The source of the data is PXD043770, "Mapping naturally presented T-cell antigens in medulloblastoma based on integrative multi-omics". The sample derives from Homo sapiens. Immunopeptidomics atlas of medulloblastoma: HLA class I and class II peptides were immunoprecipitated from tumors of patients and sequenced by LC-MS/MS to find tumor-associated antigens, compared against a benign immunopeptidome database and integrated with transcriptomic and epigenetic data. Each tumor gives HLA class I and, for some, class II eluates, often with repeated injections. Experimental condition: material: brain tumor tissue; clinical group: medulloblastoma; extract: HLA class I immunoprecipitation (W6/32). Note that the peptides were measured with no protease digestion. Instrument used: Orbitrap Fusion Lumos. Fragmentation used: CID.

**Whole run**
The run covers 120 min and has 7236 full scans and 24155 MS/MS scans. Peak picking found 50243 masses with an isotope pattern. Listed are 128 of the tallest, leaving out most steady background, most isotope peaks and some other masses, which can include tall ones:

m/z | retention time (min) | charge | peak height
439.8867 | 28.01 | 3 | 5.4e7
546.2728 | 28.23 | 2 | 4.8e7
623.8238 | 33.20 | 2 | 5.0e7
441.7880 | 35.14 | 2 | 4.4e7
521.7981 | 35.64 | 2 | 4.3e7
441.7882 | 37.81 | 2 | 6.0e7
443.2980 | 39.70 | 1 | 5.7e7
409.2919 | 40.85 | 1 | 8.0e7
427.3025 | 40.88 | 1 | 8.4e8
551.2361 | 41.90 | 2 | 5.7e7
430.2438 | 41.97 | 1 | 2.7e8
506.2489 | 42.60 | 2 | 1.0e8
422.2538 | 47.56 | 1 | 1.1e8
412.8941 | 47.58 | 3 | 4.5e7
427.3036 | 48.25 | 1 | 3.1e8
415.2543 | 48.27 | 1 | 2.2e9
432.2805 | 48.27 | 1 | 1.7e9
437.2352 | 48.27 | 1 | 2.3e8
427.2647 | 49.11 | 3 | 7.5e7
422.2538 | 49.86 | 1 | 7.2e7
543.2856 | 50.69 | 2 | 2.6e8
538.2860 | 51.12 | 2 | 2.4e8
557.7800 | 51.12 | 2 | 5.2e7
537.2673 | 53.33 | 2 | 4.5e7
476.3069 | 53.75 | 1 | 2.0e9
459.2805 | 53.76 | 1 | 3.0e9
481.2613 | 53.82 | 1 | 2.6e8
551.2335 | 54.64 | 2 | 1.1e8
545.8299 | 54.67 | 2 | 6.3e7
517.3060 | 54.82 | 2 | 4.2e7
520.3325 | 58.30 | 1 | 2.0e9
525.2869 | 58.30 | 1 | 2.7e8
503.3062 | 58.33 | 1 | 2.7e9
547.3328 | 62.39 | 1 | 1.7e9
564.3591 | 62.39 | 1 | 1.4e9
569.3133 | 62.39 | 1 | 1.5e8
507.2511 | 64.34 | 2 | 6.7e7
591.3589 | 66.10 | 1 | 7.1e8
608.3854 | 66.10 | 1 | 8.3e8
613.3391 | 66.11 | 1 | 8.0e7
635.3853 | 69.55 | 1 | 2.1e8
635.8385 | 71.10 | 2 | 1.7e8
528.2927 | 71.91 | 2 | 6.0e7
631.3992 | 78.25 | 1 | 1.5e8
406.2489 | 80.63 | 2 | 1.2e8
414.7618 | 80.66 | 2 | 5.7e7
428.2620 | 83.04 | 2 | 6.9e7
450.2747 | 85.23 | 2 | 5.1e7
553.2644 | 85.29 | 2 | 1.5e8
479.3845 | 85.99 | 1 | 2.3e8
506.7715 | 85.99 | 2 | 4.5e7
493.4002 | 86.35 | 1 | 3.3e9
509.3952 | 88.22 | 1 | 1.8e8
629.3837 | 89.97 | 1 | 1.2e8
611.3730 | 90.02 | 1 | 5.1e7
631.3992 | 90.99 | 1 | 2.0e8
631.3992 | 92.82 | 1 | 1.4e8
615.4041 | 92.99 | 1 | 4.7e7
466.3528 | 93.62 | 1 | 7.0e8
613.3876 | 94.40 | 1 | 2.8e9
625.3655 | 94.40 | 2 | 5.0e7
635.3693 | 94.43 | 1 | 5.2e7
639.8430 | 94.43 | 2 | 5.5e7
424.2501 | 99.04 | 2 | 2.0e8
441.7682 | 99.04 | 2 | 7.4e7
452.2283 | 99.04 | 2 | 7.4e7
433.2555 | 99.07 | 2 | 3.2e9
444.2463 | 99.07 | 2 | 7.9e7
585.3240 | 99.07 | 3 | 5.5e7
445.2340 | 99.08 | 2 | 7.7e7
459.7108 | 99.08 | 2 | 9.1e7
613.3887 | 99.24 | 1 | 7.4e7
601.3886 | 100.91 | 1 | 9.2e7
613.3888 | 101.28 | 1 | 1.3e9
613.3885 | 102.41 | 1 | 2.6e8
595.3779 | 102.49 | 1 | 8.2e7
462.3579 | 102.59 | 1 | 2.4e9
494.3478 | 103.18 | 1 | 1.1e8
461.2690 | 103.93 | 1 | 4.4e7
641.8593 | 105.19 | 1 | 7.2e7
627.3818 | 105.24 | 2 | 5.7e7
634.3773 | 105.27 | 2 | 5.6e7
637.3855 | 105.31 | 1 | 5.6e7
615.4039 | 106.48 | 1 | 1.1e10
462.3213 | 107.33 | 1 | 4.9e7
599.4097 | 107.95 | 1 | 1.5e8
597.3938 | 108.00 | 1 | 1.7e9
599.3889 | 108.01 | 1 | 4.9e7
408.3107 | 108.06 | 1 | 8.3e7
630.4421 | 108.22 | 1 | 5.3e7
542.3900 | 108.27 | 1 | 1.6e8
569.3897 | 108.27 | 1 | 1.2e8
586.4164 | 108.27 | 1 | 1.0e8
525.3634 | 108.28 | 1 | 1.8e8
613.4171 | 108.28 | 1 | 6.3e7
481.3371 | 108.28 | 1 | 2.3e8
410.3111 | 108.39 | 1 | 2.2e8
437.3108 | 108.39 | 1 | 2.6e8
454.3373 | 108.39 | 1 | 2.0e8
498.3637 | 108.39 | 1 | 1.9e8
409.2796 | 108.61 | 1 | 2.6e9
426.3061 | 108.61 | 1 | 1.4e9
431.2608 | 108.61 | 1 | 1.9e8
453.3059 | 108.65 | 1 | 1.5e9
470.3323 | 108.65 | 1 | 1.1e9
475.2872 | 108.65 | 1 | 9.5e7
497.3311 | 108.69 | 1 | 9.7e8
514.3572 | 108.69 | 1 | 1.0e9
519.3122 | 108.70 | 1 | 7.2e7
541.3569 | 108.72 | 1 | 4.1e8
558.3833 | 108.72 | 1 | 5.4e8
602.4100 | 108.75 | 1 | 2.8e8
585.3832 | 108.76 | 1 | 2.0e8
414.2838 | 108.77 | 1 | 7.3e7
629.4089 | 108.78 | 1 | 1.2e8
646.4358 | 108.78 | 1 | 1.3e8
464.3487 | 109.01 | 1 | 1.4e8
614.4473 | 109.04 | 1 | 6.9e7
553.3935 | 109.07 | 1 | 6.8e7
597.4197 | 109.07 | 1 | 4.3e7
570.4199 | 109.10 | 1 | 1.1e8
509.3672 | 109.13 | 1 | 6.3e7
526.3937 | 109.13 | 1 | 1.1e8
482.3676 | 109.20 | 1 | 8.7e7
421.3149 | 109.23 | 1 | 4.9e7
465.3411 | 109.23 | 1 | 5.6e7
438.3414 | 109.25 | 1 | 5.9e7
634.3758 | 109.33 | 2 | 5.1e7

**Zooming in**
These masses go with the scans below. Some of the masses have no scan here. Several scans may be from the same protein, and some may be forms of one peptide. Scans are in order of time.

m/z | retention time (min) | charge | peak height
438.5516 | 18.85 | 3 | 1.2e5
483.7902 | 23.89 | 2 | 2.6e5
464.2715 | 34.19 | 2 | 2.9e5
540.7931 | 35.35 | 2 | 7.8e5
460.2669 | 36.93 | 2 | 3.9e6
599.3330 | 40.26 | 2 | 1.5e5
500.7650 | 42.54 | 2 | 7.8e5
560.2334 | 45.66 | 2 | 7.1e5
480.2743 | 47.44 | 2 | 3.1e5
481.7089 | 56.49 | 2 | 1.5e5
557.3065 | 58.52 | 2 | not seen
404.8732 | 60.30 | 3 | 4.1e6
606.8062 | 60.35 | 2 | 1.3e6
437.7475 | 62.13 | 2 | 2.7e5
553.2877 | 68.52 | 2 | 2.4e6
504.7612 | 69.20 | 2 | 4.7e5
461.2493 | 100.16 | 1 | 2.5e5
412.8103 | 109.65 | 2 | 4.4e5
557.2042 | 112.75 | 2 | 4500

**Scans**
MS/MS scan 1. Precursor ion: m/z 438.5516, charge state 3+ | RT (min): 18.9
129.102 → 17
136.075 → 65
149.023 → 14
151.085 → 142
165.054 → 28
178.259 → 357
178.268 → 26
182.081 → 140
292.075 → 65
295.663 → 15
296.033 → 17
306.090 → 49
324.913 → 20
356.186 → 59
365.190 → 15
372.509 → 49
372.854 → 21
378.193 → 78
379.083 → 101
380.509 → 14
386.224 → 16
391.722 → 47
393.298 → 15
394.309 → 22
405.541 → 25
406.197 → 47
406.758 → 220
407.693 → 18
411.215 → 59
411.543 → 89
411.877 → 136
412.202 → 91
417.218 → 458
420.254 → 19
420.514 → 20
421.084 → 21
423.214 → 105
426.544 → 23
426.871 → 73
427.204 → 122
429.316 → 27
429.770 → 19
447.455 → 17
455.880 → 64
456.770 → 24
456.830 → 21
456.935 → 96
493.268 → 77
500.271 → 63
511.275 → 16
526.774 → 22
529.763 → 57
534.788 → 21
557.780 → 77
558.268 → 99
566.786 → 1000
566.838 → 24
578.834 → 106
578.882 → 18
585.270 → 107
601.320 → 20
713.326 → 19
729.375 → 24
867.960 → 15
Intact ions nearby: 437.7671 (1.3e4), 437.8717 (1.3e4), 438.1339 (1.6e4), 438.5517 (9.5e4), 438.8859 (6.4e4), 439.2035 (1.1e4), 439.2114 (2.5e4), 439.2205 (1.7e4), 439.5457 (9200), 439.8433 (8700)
Fragment assignments: 566.786 (b(9)++), 417.218 (parent-CH4SO+++), 182.081 (y(1)), 585.270 (y(4)), 558.268 (b(9)-NH3++), 493.268 (b(8)++), 557.780 (b(9)-H2O++), 136.075 (Imm-Y), 500.271 (b(4)), 356.186 (b(6)-H2O++), 729.375 (b(6)), 601.320 (b(5)), 713.326 (y(5)), 407.693 (y(6)++), 365.190 (b(6)++)
Top candidate: KEIETQKQM(ox)Y
Reliability: 99%
Next best: none
Protein: Rho GTPase-activating protein 25 (ARHGAP25, P42331)

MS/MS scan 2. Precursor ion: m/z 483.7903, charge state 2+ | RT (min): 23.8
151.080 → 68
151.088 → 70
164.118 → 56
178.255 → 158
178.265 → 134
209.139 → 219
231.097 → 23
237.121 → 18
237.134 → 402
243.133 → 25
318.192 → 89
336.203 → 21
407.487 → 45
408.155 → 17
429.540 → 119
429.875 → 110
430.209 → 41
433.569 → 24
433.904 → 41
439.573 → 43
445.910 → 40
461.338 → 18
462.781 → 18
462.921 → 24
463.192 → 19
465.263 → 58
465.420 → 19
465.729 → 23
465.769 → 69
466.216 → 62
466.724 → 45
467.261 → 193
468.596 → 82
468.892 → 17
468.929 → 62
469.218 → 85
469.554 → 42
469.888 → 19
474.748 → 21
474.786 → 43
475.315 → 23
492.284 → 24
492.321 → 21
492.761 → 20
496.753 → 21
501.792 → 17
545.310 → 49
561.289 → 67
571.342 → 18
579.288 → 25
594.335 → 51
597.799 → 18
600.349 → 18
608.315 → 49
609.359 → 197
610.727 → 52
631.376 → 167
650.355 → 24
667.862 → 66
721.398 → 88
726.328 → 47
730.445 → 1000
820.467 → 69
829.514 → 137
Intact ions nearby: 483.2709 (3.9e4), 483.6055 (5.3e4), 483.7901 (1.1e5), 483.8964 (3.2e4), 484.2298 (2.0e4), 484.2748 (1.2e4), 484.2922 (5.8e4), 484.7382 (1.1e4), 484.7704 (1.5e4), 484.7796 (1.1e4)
Fragment assignments: 730.445 (y(7)), 237.134 (b(2)), 209.139 (a(2)), 631.376 (y(6)), 829.514 (y(8)), 318.192 (b(3)-H2O), 721.398 (b(7)), 820.467 (b(8)), 608.315 (b(6)), 474.786 (parent-H2O++), 336.203 (b(3))
Top candidate: HVVGTNIVK
Reliability: 99%
Next best: none
Protein: Nucleolar pre-ribosomal-associated protein 1 (URB1, O60287)

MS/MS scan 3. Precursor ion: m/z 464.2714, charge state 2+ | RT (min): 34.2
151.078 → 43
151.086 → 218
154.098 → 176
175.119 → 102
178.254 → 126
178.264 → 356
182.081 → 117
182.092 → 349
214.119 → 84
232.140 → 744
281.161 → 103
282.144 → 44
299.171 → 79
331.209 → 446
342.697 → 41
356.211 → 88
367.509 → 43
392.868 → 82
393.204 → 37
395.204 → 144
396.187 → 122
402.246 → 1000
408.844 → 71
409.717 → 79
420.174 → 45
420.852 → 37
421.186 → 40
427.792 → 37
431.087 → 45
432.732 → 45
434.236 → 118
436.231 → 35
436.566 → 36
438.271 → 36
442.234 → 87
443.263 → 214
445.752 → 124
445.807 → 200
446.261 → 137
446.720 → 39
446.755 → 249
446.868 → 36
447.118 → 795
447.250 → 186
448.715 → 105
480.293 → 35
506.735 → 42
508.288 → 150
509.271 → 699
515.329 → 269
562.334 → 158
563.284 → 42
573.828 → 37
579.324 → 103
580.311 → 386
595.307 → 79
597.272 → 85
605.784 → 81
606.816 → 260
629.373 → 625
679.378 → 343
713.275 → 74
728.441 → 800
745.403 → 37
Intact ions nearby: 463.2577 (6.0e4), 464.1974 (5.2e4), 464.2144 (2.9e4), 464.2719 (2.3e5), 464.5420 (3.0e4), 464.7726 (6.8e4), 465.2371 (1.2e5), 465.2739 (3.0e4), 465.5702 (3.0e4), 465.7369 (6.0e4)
Fragment assignments: 402.246 (y(4)), 728.441 (y(7)), 232.140 (y(2)), 509.271 (b(5)-NH3), 629.373 (y(6)), 331.209 (y(3)), 580.311 (b(6)-NH3), 182.092 (b(2)-H2O), 679.378 (b(7)-NH3), 515.329 (y(5)), 508.288 (b(5)-H2O), 395.204 (b(4)-H2O), 396.187 (b(4)-NH3), 281.161 (b(3)-H2O), 579.324 (b(6)-H2O), 175.119 (y(1)), 356.211 (y(7)-NH3++), 214.119 (int VN), 299.171 (b(3)), 282.144 (b(3)-NH3)
Top candidate: QAVNLAVGR
Reliability: 99%
Next best: none
Protein: Alpha-catulin (CTNNAL1, Q9UBT7)

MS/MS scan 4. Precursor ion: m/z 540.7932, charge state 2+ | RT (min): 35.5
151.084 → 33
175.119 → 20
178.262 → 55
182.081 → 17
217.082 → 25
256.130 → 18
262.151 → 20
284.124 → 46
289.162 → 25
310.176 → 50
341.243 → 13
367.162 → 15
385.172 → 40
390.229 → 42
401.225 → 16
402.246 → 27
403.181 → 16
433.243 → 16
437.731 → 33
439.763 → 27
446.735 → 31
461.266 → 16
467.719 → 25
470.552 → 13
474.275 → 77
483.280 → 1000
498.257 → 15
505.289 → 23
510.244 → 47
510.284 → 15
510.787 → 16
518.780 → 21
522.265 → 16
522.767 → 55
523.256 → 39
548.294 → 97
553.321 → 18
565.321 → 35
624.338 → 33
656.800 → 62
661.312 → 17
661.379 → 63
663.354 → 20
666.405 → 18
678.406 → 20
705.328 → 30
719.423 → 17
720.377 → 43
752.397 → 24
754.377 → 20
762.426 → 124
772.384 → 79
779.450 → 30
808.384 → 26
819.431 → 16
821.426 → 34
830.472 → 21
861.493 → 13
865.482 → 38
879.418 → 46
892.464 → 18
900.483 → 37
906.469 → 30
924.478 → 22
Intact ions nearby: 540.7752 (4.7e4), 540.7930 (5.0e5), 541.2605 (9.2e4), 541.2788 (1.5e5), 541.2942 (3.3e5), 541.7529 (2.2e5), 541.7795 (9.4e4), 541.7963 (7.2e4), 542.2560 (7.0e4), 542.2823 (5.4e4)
Fragment assignments: 483.280 (y(8)++), 762.426 (y(6)-NH3), 548.294 (y(4)-NH3), 474.275 (y(8)-H2O++), 661.379 (y(5)-NH3), 284.124 (b(3)-H2O), 390.229 (y(6)++), 385.172 (b(4)-H2O), 565.321 (y(4)), 779.450 (y(6)), 906.469 (b(8)), 439.763 (y(7)++), 678.406 (y(5)), 175.119 (y(1)), 262.151 (y(2)), 403.181 (b(4)), 401.225 (y(3)-NH3), 819.431 (b(7)), 498.257 (b(5)-H2O), 861.493 (y(7)-NH3)
Top candidate: DSVTIFRSR
Reliability: 99%
Next best: none
Protein: Integrin alpha-6 (ITGA6, P23229)

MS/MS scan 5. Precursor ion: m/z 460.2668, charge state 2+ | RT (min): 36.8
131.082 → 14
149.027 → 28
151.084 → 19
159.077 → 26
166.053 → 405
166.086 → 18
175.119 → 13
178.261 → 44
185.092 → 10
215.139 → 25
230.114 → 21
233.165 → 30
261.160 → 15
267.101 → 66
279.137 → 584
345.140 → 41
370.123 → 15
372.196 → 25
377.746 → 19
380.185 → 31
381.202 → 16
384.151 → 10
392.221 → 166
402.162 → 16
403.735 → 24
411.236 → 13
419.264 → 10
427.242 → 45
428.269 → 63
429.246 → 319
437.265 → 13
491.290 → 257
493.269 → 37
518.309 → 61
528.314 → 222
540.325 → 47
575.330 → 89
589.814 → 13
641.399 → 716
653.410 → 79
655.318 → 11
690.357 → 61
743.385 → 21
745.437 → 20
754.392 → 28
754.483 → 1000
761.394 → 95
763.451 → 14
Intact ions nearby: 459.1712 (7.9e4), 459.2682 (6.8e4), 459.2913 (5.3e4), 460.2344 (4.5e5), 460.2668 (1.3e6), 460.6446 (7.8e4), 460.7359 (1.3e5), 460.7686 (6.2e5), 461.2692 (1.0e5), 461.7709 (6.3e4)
Fragment assignments: 754.483 (b(8)), 641.399 (b(7)), 279.137 (y(2)), 166.053 (y(1)), 429.246 (b(5)), 491.290 (y(4)), 528.314 (b(6)), 392.221 (y(3)), 428.269 (parent-CH4SO++), 215.139 (y(2)-CH4SO), 377.746 (b(8)++), 411.236 (b(5)-H2O)
Top candidate: KGSGVVIIM(ox)
Reliability: 99%
Next best: none
Protein: Peroxisomal multifunctional enzyme type 2 (HSD17B4, P51659)
Probably co-isolated: SAADGPRVF [z=2] - 159.077 (b(2)), 166.086 (y(1)), 230.114 (b(3)), 345.140 (b(4)), 402.162 (b(5)), 518.309 (y(4)), 575.330 (y(5)), 655.318 (b(7)), 690.357 (y(6)), 761.394 (y(7))

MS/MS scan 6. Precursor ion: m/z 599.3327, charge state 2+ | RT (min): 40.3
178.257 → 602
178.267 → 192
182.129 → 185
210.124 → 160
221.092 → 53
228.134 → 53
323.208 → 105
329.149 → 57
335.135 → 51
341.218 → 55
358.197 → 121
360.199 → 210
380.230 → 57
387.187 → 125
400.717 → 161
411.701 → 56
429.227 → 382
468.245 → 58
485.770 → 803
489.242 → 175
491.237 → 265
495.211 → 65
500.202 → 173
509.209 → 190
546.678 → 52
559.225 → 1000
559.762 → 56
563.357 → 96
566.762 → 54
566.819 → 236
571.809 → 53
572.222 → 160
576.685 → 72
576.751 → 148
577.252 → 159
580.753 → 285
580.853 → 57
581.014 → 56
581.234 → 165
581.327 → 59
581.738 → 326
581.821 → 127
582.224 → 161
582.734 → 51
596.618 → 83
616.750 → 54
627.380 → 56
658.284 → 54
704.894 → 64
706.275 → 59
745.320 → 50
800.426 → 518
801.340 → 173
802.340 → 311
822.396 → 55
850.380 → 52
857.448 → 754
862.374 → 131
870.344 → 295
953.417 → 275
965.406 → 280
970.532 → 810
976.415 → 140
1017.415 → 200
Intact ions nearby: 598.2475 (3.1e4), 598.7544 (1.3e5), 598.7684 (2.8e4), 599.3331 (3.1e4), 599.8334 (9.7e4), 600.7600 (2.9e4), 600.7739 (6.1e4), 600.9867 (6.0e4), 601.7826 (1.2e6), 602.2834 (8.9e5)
Fragment assignments: 970.532 (y(9)), 485.770 (y(9)++), 857.448 (y(8)), 800.426 (y(7)), 429.227 (y(8)++), 360.199 (y(3)), 489.242 (y(4)), 400.717 (y(7)++), 210.124 (b(2)-H2O), 323.208 (b(3)-H2O), 380.230 (b(4)-H2O), 341.218 (b(3)), 228.134 (b(2))
Top candidate: QVIGPLTEGQR
Reliability: 95%
Next best: none
Protein: Conserved oligomeric Golgi complex subunit 5 (COG5, Q9UP83)

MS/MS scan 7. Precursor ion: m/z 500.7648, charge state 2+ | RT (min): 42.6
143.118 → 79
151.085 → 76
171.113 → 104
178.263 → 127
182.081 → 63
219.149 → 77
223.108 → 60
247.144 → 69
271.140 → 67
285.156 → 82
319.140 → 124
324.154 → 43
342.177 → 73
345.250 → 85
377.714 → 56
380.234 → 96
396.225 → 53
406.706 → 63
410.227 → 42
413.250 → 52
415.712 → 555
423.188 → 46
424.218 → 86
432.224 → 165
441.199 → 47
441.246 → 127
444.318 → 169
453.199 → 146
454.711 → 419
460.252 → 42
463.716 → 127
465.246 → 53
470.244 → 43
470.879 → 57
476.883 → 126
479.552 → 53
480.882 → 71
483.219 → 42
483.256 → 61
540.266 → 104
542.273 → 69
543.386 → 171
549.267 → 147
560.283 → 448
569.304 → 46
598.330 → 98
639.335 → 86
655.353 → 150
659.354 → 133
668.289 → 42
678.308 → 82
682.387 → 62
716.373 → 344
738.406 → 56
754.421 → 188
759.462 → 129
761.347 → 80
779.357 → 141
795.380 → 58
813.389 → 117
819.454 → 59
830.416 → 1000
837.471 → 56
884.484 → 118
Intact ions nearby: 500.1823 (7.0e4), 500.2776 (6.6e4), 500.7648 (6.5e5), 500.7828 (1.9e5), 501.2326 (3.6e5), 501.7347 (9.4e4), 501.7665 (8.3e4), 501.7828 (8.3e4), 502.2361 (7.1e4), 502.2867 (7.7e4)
Fragment assignments: 830.416 (y(7)), 415.712 (y(7)++), 560.283 (y(4)), 716.373 (y(6)), 432.224 (y(3)), 659.354 (y(5)), 441.246 (b(5)), 319.140 (y(2)), 813.389 (y(7)-NH3), 171.113 (b(2)), 424.218 (b(5)-NH3), 285.156 (b(3)), 143.118 (a(2)), 342.177 (b(4)), 542.273 (y(4)-H2O), 271.140 (int VNG), 182.081 (y(1)), 682.387 (b(7)), 819.454 (b(8)), 465.246 (y(8)++), 413.250 (a(5)), 569.304 (b(6)), 410.227 (b(8)++)
Top candidate: AVNGVQLHY
Reliability: 99%
Next best: none
Protein: Serine hydrolase BPHL (BPHL, Q86WA6)
Probably co-isolated: VYASQETFG [z=2] - 223.108 (y(2)), 324.154 (y(3)), 453.199 (y(4)), 549.267 (b(5)), 668.289 (y(6)), 678.308 (b(6)), 779.357 (b(7))

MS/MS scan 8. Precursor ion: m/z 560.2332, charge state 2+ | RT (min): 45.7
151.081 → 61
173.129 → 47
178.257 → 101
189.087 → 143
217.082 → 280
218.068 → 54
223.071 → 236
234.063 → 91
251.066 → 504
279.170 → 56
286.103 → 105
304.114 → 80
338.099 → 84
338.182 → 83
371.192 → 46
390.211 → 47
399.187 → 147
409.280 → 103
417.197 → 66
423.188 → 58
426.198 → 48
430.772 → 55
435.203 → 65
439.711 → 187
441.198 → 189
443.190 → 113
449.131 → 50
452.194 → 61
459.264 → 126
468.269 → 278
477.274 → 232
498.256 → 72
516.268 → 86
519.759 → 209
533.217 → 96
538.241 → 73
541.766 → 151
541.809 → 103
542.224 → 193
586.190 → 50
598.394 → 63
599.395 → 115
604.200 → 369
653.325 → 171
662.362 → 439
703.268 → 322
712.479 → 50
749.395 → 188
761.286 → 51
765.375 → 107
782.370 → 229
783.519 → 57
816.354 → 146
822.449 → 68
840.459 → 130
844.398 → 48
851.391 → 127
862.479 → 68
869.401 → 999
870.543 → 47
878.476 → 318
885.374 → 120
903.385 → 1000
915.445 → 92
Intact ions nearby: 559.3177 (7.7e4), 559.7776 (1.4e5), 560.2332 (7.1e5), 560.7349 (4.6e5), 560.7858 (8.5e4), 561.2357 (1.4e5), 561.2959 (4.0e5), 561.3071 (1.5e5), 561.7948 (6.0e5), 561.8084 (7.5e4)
Fragment assignments: 869.401 (b(7)), 251.066 (y(2)), 604.200 (y(5)), 782.370 (b(6)), 653.325 (b(5)), 851.391 (b(7)-H2O), 516.268 (b(4)), 338.099 (y(3)), 498.256 (b(4)-H2O), 435.203 (b(7)++), 586.190 (y(5)-H2O), 449.131 (y(4)-H2O), 426.198 (b(7)-H2O++)
Top candidate: LWLCHESCE
Reliability: 65%
Next best: TDSLGDSGSHSG, probability 5%
Protein: Peroxisomal multifunctional enzyme type 2 (HSD17B4, P51659), if the peptide is right

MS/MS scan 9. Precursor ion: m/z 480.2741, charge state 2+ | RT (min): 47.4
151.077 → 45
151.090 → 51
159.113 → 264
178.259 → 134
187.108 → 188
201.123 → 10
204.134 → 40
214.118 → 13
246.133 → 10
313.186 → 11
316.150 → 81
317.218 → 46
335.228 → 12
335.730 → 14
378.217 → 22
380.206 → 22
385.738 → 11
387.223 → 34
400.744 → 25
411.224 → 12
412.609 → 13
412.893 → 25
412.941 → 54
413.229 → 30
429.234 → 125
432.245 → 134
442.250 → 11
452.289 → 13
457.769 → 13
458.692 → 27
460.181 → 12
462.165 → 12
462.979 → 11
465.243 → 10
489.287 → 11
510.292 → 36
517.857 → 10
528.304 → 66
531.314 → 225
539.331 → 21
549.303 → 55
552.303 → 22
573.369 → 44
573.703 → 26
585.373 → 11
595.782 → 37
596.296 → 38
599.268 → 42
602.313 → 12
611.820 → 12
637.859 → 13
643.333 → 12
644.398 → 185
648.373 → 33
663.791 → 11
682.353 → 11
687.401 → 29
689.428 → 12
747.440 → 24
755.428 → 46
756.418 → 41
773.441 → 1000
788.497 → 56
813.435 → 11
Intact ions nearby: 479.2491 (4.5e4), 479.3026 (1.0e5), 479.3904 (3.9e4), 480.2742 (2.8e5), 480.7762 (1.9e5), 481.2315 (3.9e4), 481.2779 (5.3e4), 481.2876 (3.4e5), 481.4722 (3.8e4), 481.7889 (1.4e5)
Fragment assignments: 773.441 (y(7)), 159.113 (a(2)), 531.314 (y(5)), 187.108 (b(2)), 644.398 (y(6)), 432.245 (y(4)), 429.234 (b(4)), 316.150 (b(3)), 528.304 (b(5)), 755.428 (y(7)-H2O), 317.218 (y(3)), 756.418 (b(7)), 204.134 (y(2)), 510.292 (b(5)-H2O), 387.223 (y(7)++), 378.217 (y(7)-H2O++), 643.333 (b(6)), 411.224 (b(4)-H2O), 813.435 (b(8))
Top candidate: SVELVDIGK
Reliability: 99%
Next best: none
Protein: Cytosolic non-specific dipeptidase (CNDP2, Q96KP4)

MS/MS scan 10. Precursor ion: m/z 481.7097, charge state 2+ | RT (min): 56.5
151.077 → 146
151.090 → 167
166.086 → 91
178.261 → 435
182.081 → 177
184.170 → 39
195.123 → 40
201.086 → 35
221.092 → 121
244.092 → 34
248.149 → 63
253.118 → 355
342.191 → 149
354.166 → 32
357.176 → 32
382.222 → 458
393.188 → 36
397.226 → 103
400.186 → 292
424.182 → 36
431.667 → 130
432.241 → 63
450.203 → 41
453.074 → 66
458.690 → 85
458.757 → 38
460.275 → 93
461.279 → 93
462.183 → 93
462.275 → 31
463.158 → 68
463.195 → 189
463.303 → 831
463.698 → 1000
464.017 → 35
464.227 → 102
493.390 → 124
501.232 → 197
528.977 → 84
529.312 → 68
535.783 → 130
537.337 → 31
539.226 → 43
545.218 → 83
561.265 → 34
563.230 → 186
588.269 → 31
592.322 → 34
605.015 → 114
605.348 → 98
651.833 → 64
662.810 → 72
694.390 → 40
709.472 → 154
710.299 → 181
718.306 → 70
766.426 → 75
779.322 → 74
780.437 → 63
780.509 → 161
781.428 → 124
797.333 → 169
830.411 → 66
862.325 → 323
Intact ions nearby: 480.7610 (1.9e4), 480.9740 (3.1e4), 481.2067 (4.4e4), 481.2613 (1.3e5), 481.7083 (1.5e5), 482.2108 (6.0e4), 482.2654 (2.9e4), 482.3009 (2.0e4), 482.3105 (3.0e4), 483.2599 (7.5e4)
Fragment assignments: 253.118 (y(2)), 400.186 (y(3)), 501.232 (y(4)), 563.230 (b(6)), 710.299 (b(7)), 797.333 (b(8)), 462.183 (b(5)), 166.086 (y(1)), 545.218 (b(6)-H2O), 779.322 (b(8)-H2O), 201.086 (b(2)), 588.269 (y(5))
Top candidate: AESSSTFSF
Reliability: 99%
Next best: none
Protein: Supervillin (SVIL, O95425)

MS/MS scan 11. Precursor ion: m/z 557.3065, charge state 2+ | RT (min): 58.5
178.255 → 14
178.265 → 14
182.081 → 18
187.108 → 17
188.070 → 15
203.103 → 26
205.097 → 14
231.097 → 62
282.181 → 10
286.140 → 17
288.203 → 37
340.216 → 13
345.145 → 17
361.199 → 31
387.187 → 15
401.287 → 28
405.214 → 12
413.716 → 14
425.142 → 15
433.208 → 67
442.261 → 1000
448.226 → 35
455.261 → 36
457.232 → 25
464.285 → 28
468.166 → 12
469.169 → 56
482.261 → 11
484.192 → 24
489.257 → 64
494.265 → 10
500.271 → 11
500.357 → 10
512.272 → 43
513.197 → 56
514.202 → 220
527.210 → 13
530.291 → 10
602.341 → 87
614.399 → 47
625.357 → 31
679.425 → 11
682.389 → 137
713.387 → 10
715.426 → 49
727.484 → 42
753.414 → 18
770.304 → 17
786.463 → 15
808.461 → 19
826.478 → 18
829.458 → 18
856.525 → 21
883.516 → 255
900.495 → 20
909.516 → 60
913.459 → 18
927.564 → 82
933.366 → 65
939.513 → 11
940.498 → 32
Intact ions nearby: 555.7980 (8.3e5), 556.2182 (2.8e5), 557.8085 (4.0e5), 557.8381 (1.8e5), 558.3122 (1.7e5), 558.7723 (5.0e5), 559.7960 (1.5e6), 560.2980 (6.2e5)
Fragment assignments: 442.261 (y(7)++), 883.516 (y(7)), 602.341 (y(4)), 489.257 (y(3)), 231.097 (b(2)), 909.516 (b(8)), 715.426 (y(5)), 512.272 (b(5)), 455.261 (b(8)++), 625.357 (b(6)), 361.199 (y(2)), 203.103 (a(2)), 753.414 (b(7)), 786.463 (y(6)), 205.097 (y(1)), 679.425 (int PALLQR), 282.181 (int PAL), 494.265 (b(5)-H2O)
Top candidate: TEPALLQRW
Reliability: 99%
Next best: none
Protein: Dedicator of cytokinesis protein 6 (DOCK6, Q96HP0)
Probably co-isolated: SVAEINVLIR [z=2] - 187.108 (b(2)), 288.203 (y(2)), 387.187 (b(4)), 401.287 (y(3)), 500.271 (b(5)), 500.357 (y(4)), 614.399 (y(5)), 713.387 (b(7)), 727.484 (y(6)), 856.525 (y(7)), 927.564 (y(8))

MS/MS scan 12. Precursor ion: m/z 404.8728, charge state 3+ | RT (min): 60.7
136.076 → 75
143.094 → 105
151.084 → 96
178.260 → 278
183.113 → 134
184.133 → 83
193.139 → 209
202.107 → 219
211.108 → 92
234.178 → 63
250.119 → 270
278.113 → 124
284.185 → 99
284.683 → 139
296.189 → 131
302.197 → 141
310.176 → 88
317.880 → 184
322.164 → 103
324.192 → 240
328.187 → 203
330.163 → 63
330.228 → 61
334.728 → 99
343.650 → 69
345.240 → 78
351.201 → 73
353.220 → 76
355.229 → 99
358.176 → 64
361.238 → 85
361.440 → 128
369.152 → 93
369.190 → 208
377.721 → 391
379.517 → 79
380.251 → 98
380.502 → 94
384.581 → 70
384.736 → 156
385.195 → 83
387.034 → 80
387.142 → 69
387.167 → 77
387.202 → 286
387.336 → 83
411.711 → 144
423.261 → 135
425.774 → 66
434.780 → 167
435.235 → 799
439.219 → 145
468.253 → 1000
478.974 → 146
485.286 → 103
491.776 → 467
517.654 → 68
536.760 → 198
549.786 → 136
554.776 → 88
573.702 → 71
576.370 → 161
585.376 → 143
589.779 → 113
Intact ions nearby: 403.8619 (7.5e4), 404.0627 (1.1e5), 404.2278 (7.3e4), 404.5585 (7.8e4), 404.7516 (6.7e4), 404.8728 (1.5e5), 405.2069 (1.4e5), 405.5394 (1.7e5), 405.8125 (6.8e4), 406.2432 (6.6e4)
Fragment assignments: 468.253 (y(7)++), 250.119 (a(2)), 411.711 (y(6)++), 549.786 (y(8)++), 423.261 (y(3)), 278.113 (b(2)), 310.176 (y(2)), 387.167 (b(6)-NH3++), 136.076 (Imm-Y)
Top candidate: NYLHDFLKY
Reliability: 99%
Next best: none
Protein: Mortality factor 4-like protein 1 (MORF4L1, Q9UBU8)

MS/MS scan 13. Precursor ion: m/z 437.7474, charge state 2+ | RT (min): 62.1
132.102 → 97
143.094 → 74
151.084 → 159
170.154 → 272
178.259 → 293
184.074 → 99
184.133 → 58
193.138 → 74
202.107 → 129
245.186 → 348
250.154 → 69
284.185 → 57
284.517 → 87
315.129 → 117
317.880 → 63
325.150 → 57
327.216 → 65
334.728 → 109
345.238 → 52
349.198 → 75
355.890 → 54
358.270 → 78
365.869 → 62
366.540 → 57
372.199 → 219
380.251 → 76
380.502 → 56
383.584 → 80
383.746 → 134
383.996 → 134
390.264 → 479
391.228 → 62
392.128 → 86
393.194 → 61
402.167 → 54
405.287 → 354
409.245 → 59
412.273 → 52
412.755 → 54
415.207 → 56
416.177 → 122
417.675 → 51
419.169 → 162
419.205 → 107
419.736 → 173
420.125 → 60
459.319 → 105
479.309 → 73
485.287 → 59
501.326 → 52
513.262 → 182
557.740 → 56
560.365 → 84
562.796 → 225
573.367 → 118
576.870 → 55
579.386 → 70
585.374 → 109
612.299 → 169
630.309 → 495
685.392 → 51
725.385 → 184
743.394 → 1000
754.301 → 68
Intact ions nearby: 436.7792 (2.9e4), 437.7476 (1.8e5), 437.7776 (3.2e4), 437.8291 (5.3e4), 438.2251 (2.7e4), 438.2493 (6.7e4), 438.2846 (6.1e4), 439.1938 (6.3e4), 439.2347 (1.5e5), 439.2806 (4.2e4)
Fragment assignments: 743.394 (b(8)), 630.309 (b(7)), 245.186 (y(2)), 725.385 (b(8)-H2O), 612.299 (b(7)-H2O), 416.177 (b(5)), 315.129 (b(4)), 459.319 (y(4)), 132.102 (y(1)), 560.365 (y(5)), 358.270 (y(3))
Top candidate: GAADTTIIL
Reliability: 98%
Next best: none
Protein: Peroxisomal multifunctional enzyme type 2 (HSD17B4, P51659)

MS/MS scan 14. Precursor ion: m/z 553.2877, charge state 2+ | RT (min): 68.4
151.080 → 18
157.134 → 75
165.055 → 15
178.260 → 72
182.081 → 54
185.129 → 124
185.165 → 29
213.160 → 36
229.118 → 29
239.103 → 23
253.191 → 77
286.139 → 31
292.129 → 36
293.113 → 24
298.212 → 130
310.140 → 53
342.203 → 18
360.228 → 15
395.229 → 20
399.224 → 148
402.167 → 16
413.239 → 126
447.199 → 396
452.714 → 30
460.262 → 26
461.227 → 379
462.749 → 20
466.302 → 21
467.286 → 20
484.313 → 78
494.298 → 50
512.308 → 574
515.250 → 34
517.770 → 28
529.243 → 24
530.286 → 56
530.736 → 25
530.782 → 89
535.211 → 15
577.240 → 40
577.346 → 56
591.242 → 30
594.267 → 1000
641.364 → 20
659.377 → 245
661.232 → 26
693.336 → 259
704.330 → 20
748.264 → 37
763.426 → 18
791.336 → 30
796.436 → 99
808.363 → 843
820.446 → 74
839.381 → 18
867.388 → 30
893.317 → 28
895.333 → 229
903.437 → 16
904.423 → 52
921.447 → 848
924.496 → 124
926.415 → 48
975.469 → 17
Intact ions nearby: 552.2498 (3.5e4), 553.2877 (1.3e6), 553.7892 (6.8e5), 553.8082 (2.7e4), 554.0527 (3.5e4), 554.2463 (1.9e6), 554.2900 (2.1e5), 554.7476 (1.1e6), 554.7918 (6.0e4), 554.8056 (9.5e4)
Fragment assignments: 594.267 (y(4)), 921.447 (y(7)), 808.363 (y(6)), 512.308 (b(5)), 447.199 (y(3)), 461.227 (y(7)++), 693.336 (y(5)), 659.377 (b(6)), 298.212 (b(3)), 413.239 (b(4)), 924.496 (b(8)), 185.129 (b(2)), 796.436 (b(7)), 484.313 (a(5)), 157.134 (a(2)), 182.081 (y(1)), 310.140 (y(2)), 904.423 (y(7)-NH3), 494.298 (b(5)-H2O), 577.240 (y(4)-NH3), 292.129 (y(2)-H2O), 791.336 (y(6)-NH3), 452.714 (y(7)-NH3++), 229.118 (int ID), 517.770 (y(8)++), 293.113 (y(2)-NH3), 462.749 (b(8)++), 395.229 (b(4)-H2O), 641.364 (b(6)-H2O), 342.203 (int LID), 903.437 (y(7)-H2O)
Top candidate: ALIDVFHQY
Reliability: 99%
Next best: none
Protein: Protein S100-B (S100B, P04271)

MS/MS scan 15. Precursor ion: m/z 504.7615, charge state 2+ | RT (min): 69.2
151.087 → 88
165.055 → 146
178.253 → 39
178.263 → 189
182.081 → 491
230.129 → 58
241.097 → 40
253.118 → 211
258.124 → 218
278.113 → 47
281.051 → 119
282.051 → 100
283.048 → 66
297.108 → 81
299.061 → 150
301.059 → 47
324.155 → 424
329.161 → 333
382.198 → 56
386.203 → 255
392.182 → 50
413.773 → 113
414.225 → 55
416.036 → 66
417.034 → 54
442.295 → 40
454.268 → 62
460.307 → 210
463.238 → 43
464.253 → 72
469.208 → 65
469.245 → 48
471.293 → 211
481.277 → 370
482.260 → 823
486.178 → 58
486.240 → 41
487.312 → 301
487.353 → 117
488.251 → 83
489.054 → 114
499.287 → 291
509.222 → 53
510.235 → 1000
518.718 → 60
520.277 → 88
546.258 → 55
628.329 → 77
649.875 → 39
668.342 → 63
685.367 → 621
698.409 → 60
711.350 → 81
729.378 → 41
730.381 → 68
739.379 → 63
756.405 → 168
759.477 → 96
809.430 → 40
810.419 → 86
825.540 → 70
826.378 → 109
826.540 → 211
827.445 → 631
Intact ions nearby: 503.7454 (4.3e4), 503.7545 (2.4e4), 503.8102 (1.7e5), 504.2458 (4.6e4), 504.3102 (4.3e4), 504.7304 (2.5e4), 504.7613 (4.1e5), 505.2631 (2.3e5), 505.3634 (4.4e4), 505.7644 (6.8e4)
Fragment assignments: 510.235 (y(4)), 482.260 (b(5)-NH3), 827.445 (b(8)), 685.367 (b(6)), 182.081 (y(1)), 324.155 (y(3)), 481.277 (b(5)-H2O), 329.161 (int WAA), 499.287 (b(5)), 386.203 (b(4)), 258.124 (int WA), 471.293 (a(5)), 253.118 (y(2)), 756.405 (b(7)), 810.419 (b(8)-NH3), 739.379 (b(7)-NH3), 668.342 (b(6)-NH3), 230.129 (int WA-CO), 809.430 (b(8)-H2O)
Top candidate: IASNIWAAY
Reliability: 99%
Next best: none
Protein: Ragulator complex protein LAMTOR2 (LAMTOR2, Q9Y2Q5)

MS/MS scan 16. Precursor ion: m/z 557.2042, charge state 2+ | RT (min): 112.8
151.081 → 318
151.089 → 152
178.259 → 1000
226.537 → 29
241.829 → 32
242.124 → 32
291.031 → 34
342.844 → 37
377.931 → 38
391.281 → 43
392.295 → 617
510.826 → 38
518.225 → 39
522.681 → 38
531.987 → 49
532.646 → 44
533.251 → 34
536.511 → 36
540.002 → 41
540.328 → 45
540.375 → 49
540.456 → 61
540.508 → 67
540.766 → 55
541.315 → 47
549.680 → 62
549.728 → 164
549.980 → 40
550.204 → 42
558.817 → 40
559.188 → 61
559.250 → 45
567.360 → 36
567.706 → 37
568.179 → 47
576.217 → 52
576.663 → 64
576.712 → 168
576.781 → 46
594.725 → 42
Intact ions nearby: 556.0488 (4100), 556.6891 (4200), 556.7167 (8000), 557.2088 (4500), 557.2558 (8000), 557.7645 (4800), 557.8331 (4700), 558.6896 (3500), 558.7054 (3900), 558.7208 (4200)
Fragment assignments: -
Top candidate: not identified

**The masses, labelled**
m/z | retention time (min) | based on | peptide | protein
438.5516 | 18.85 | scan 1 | KEIETQKQM(ox)Y | ARHGAP25
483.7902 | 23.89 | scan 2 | HVVGTNIVK | URB1
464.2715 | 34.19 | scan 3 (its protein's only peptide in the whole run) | QAVNLAVGR | CTNNAL1 (rests on one peptide)
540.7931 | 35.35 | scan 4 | DSVTIFRSR | ITGA6
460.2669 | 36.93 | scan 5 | KGSGVVIIM(ox) | HSD17B4
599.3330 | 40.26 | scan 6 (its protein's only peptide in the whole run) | QVIGPLTEGQR | COG5 (rests on one peptide)
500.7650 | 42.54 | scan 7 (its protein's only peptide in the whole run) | AVNGVQLHY | BPHL (rests on one peptide)
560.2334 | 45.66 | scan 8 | LWLCHESCE (uncertain) | HSD17B4, if the peptide is right
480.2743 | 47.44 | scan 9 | SVELVDIGK | CNDP2
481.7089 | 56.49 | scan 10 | AESSSTFSF | SVIL
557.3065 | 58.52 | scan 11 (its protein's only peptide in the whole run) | TEPALLQRW | DOCK6 (rests on one peptide)
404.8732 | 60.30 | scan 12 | NYLHDFLKY | MORF4L1
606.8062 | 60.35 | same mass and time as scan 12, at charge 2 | NYLHDFLKY | MORF4L1
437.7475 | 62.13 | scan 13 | GAADTTIIL | HSD17B4
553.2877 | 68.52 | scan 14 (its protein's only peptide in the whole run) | ALIDVFHQY | S100B (rests on one peptide)
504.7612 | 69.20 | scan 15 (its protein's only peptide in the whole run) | IASNIWAAY | LAMTOR2 (rests on one peptide)
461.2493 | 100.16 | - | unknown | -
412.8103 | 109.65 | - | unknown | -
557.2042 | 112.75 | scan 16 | unknown | -

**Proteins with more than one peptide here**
- Scans 5 and 13: 2 peptides of Peroxisomal multifunctional enzyme type 2 (HSD17B4, P51659). These scans cover residues 435-443 and 682-690 of its 736 residues. Scan 8 may belong here too.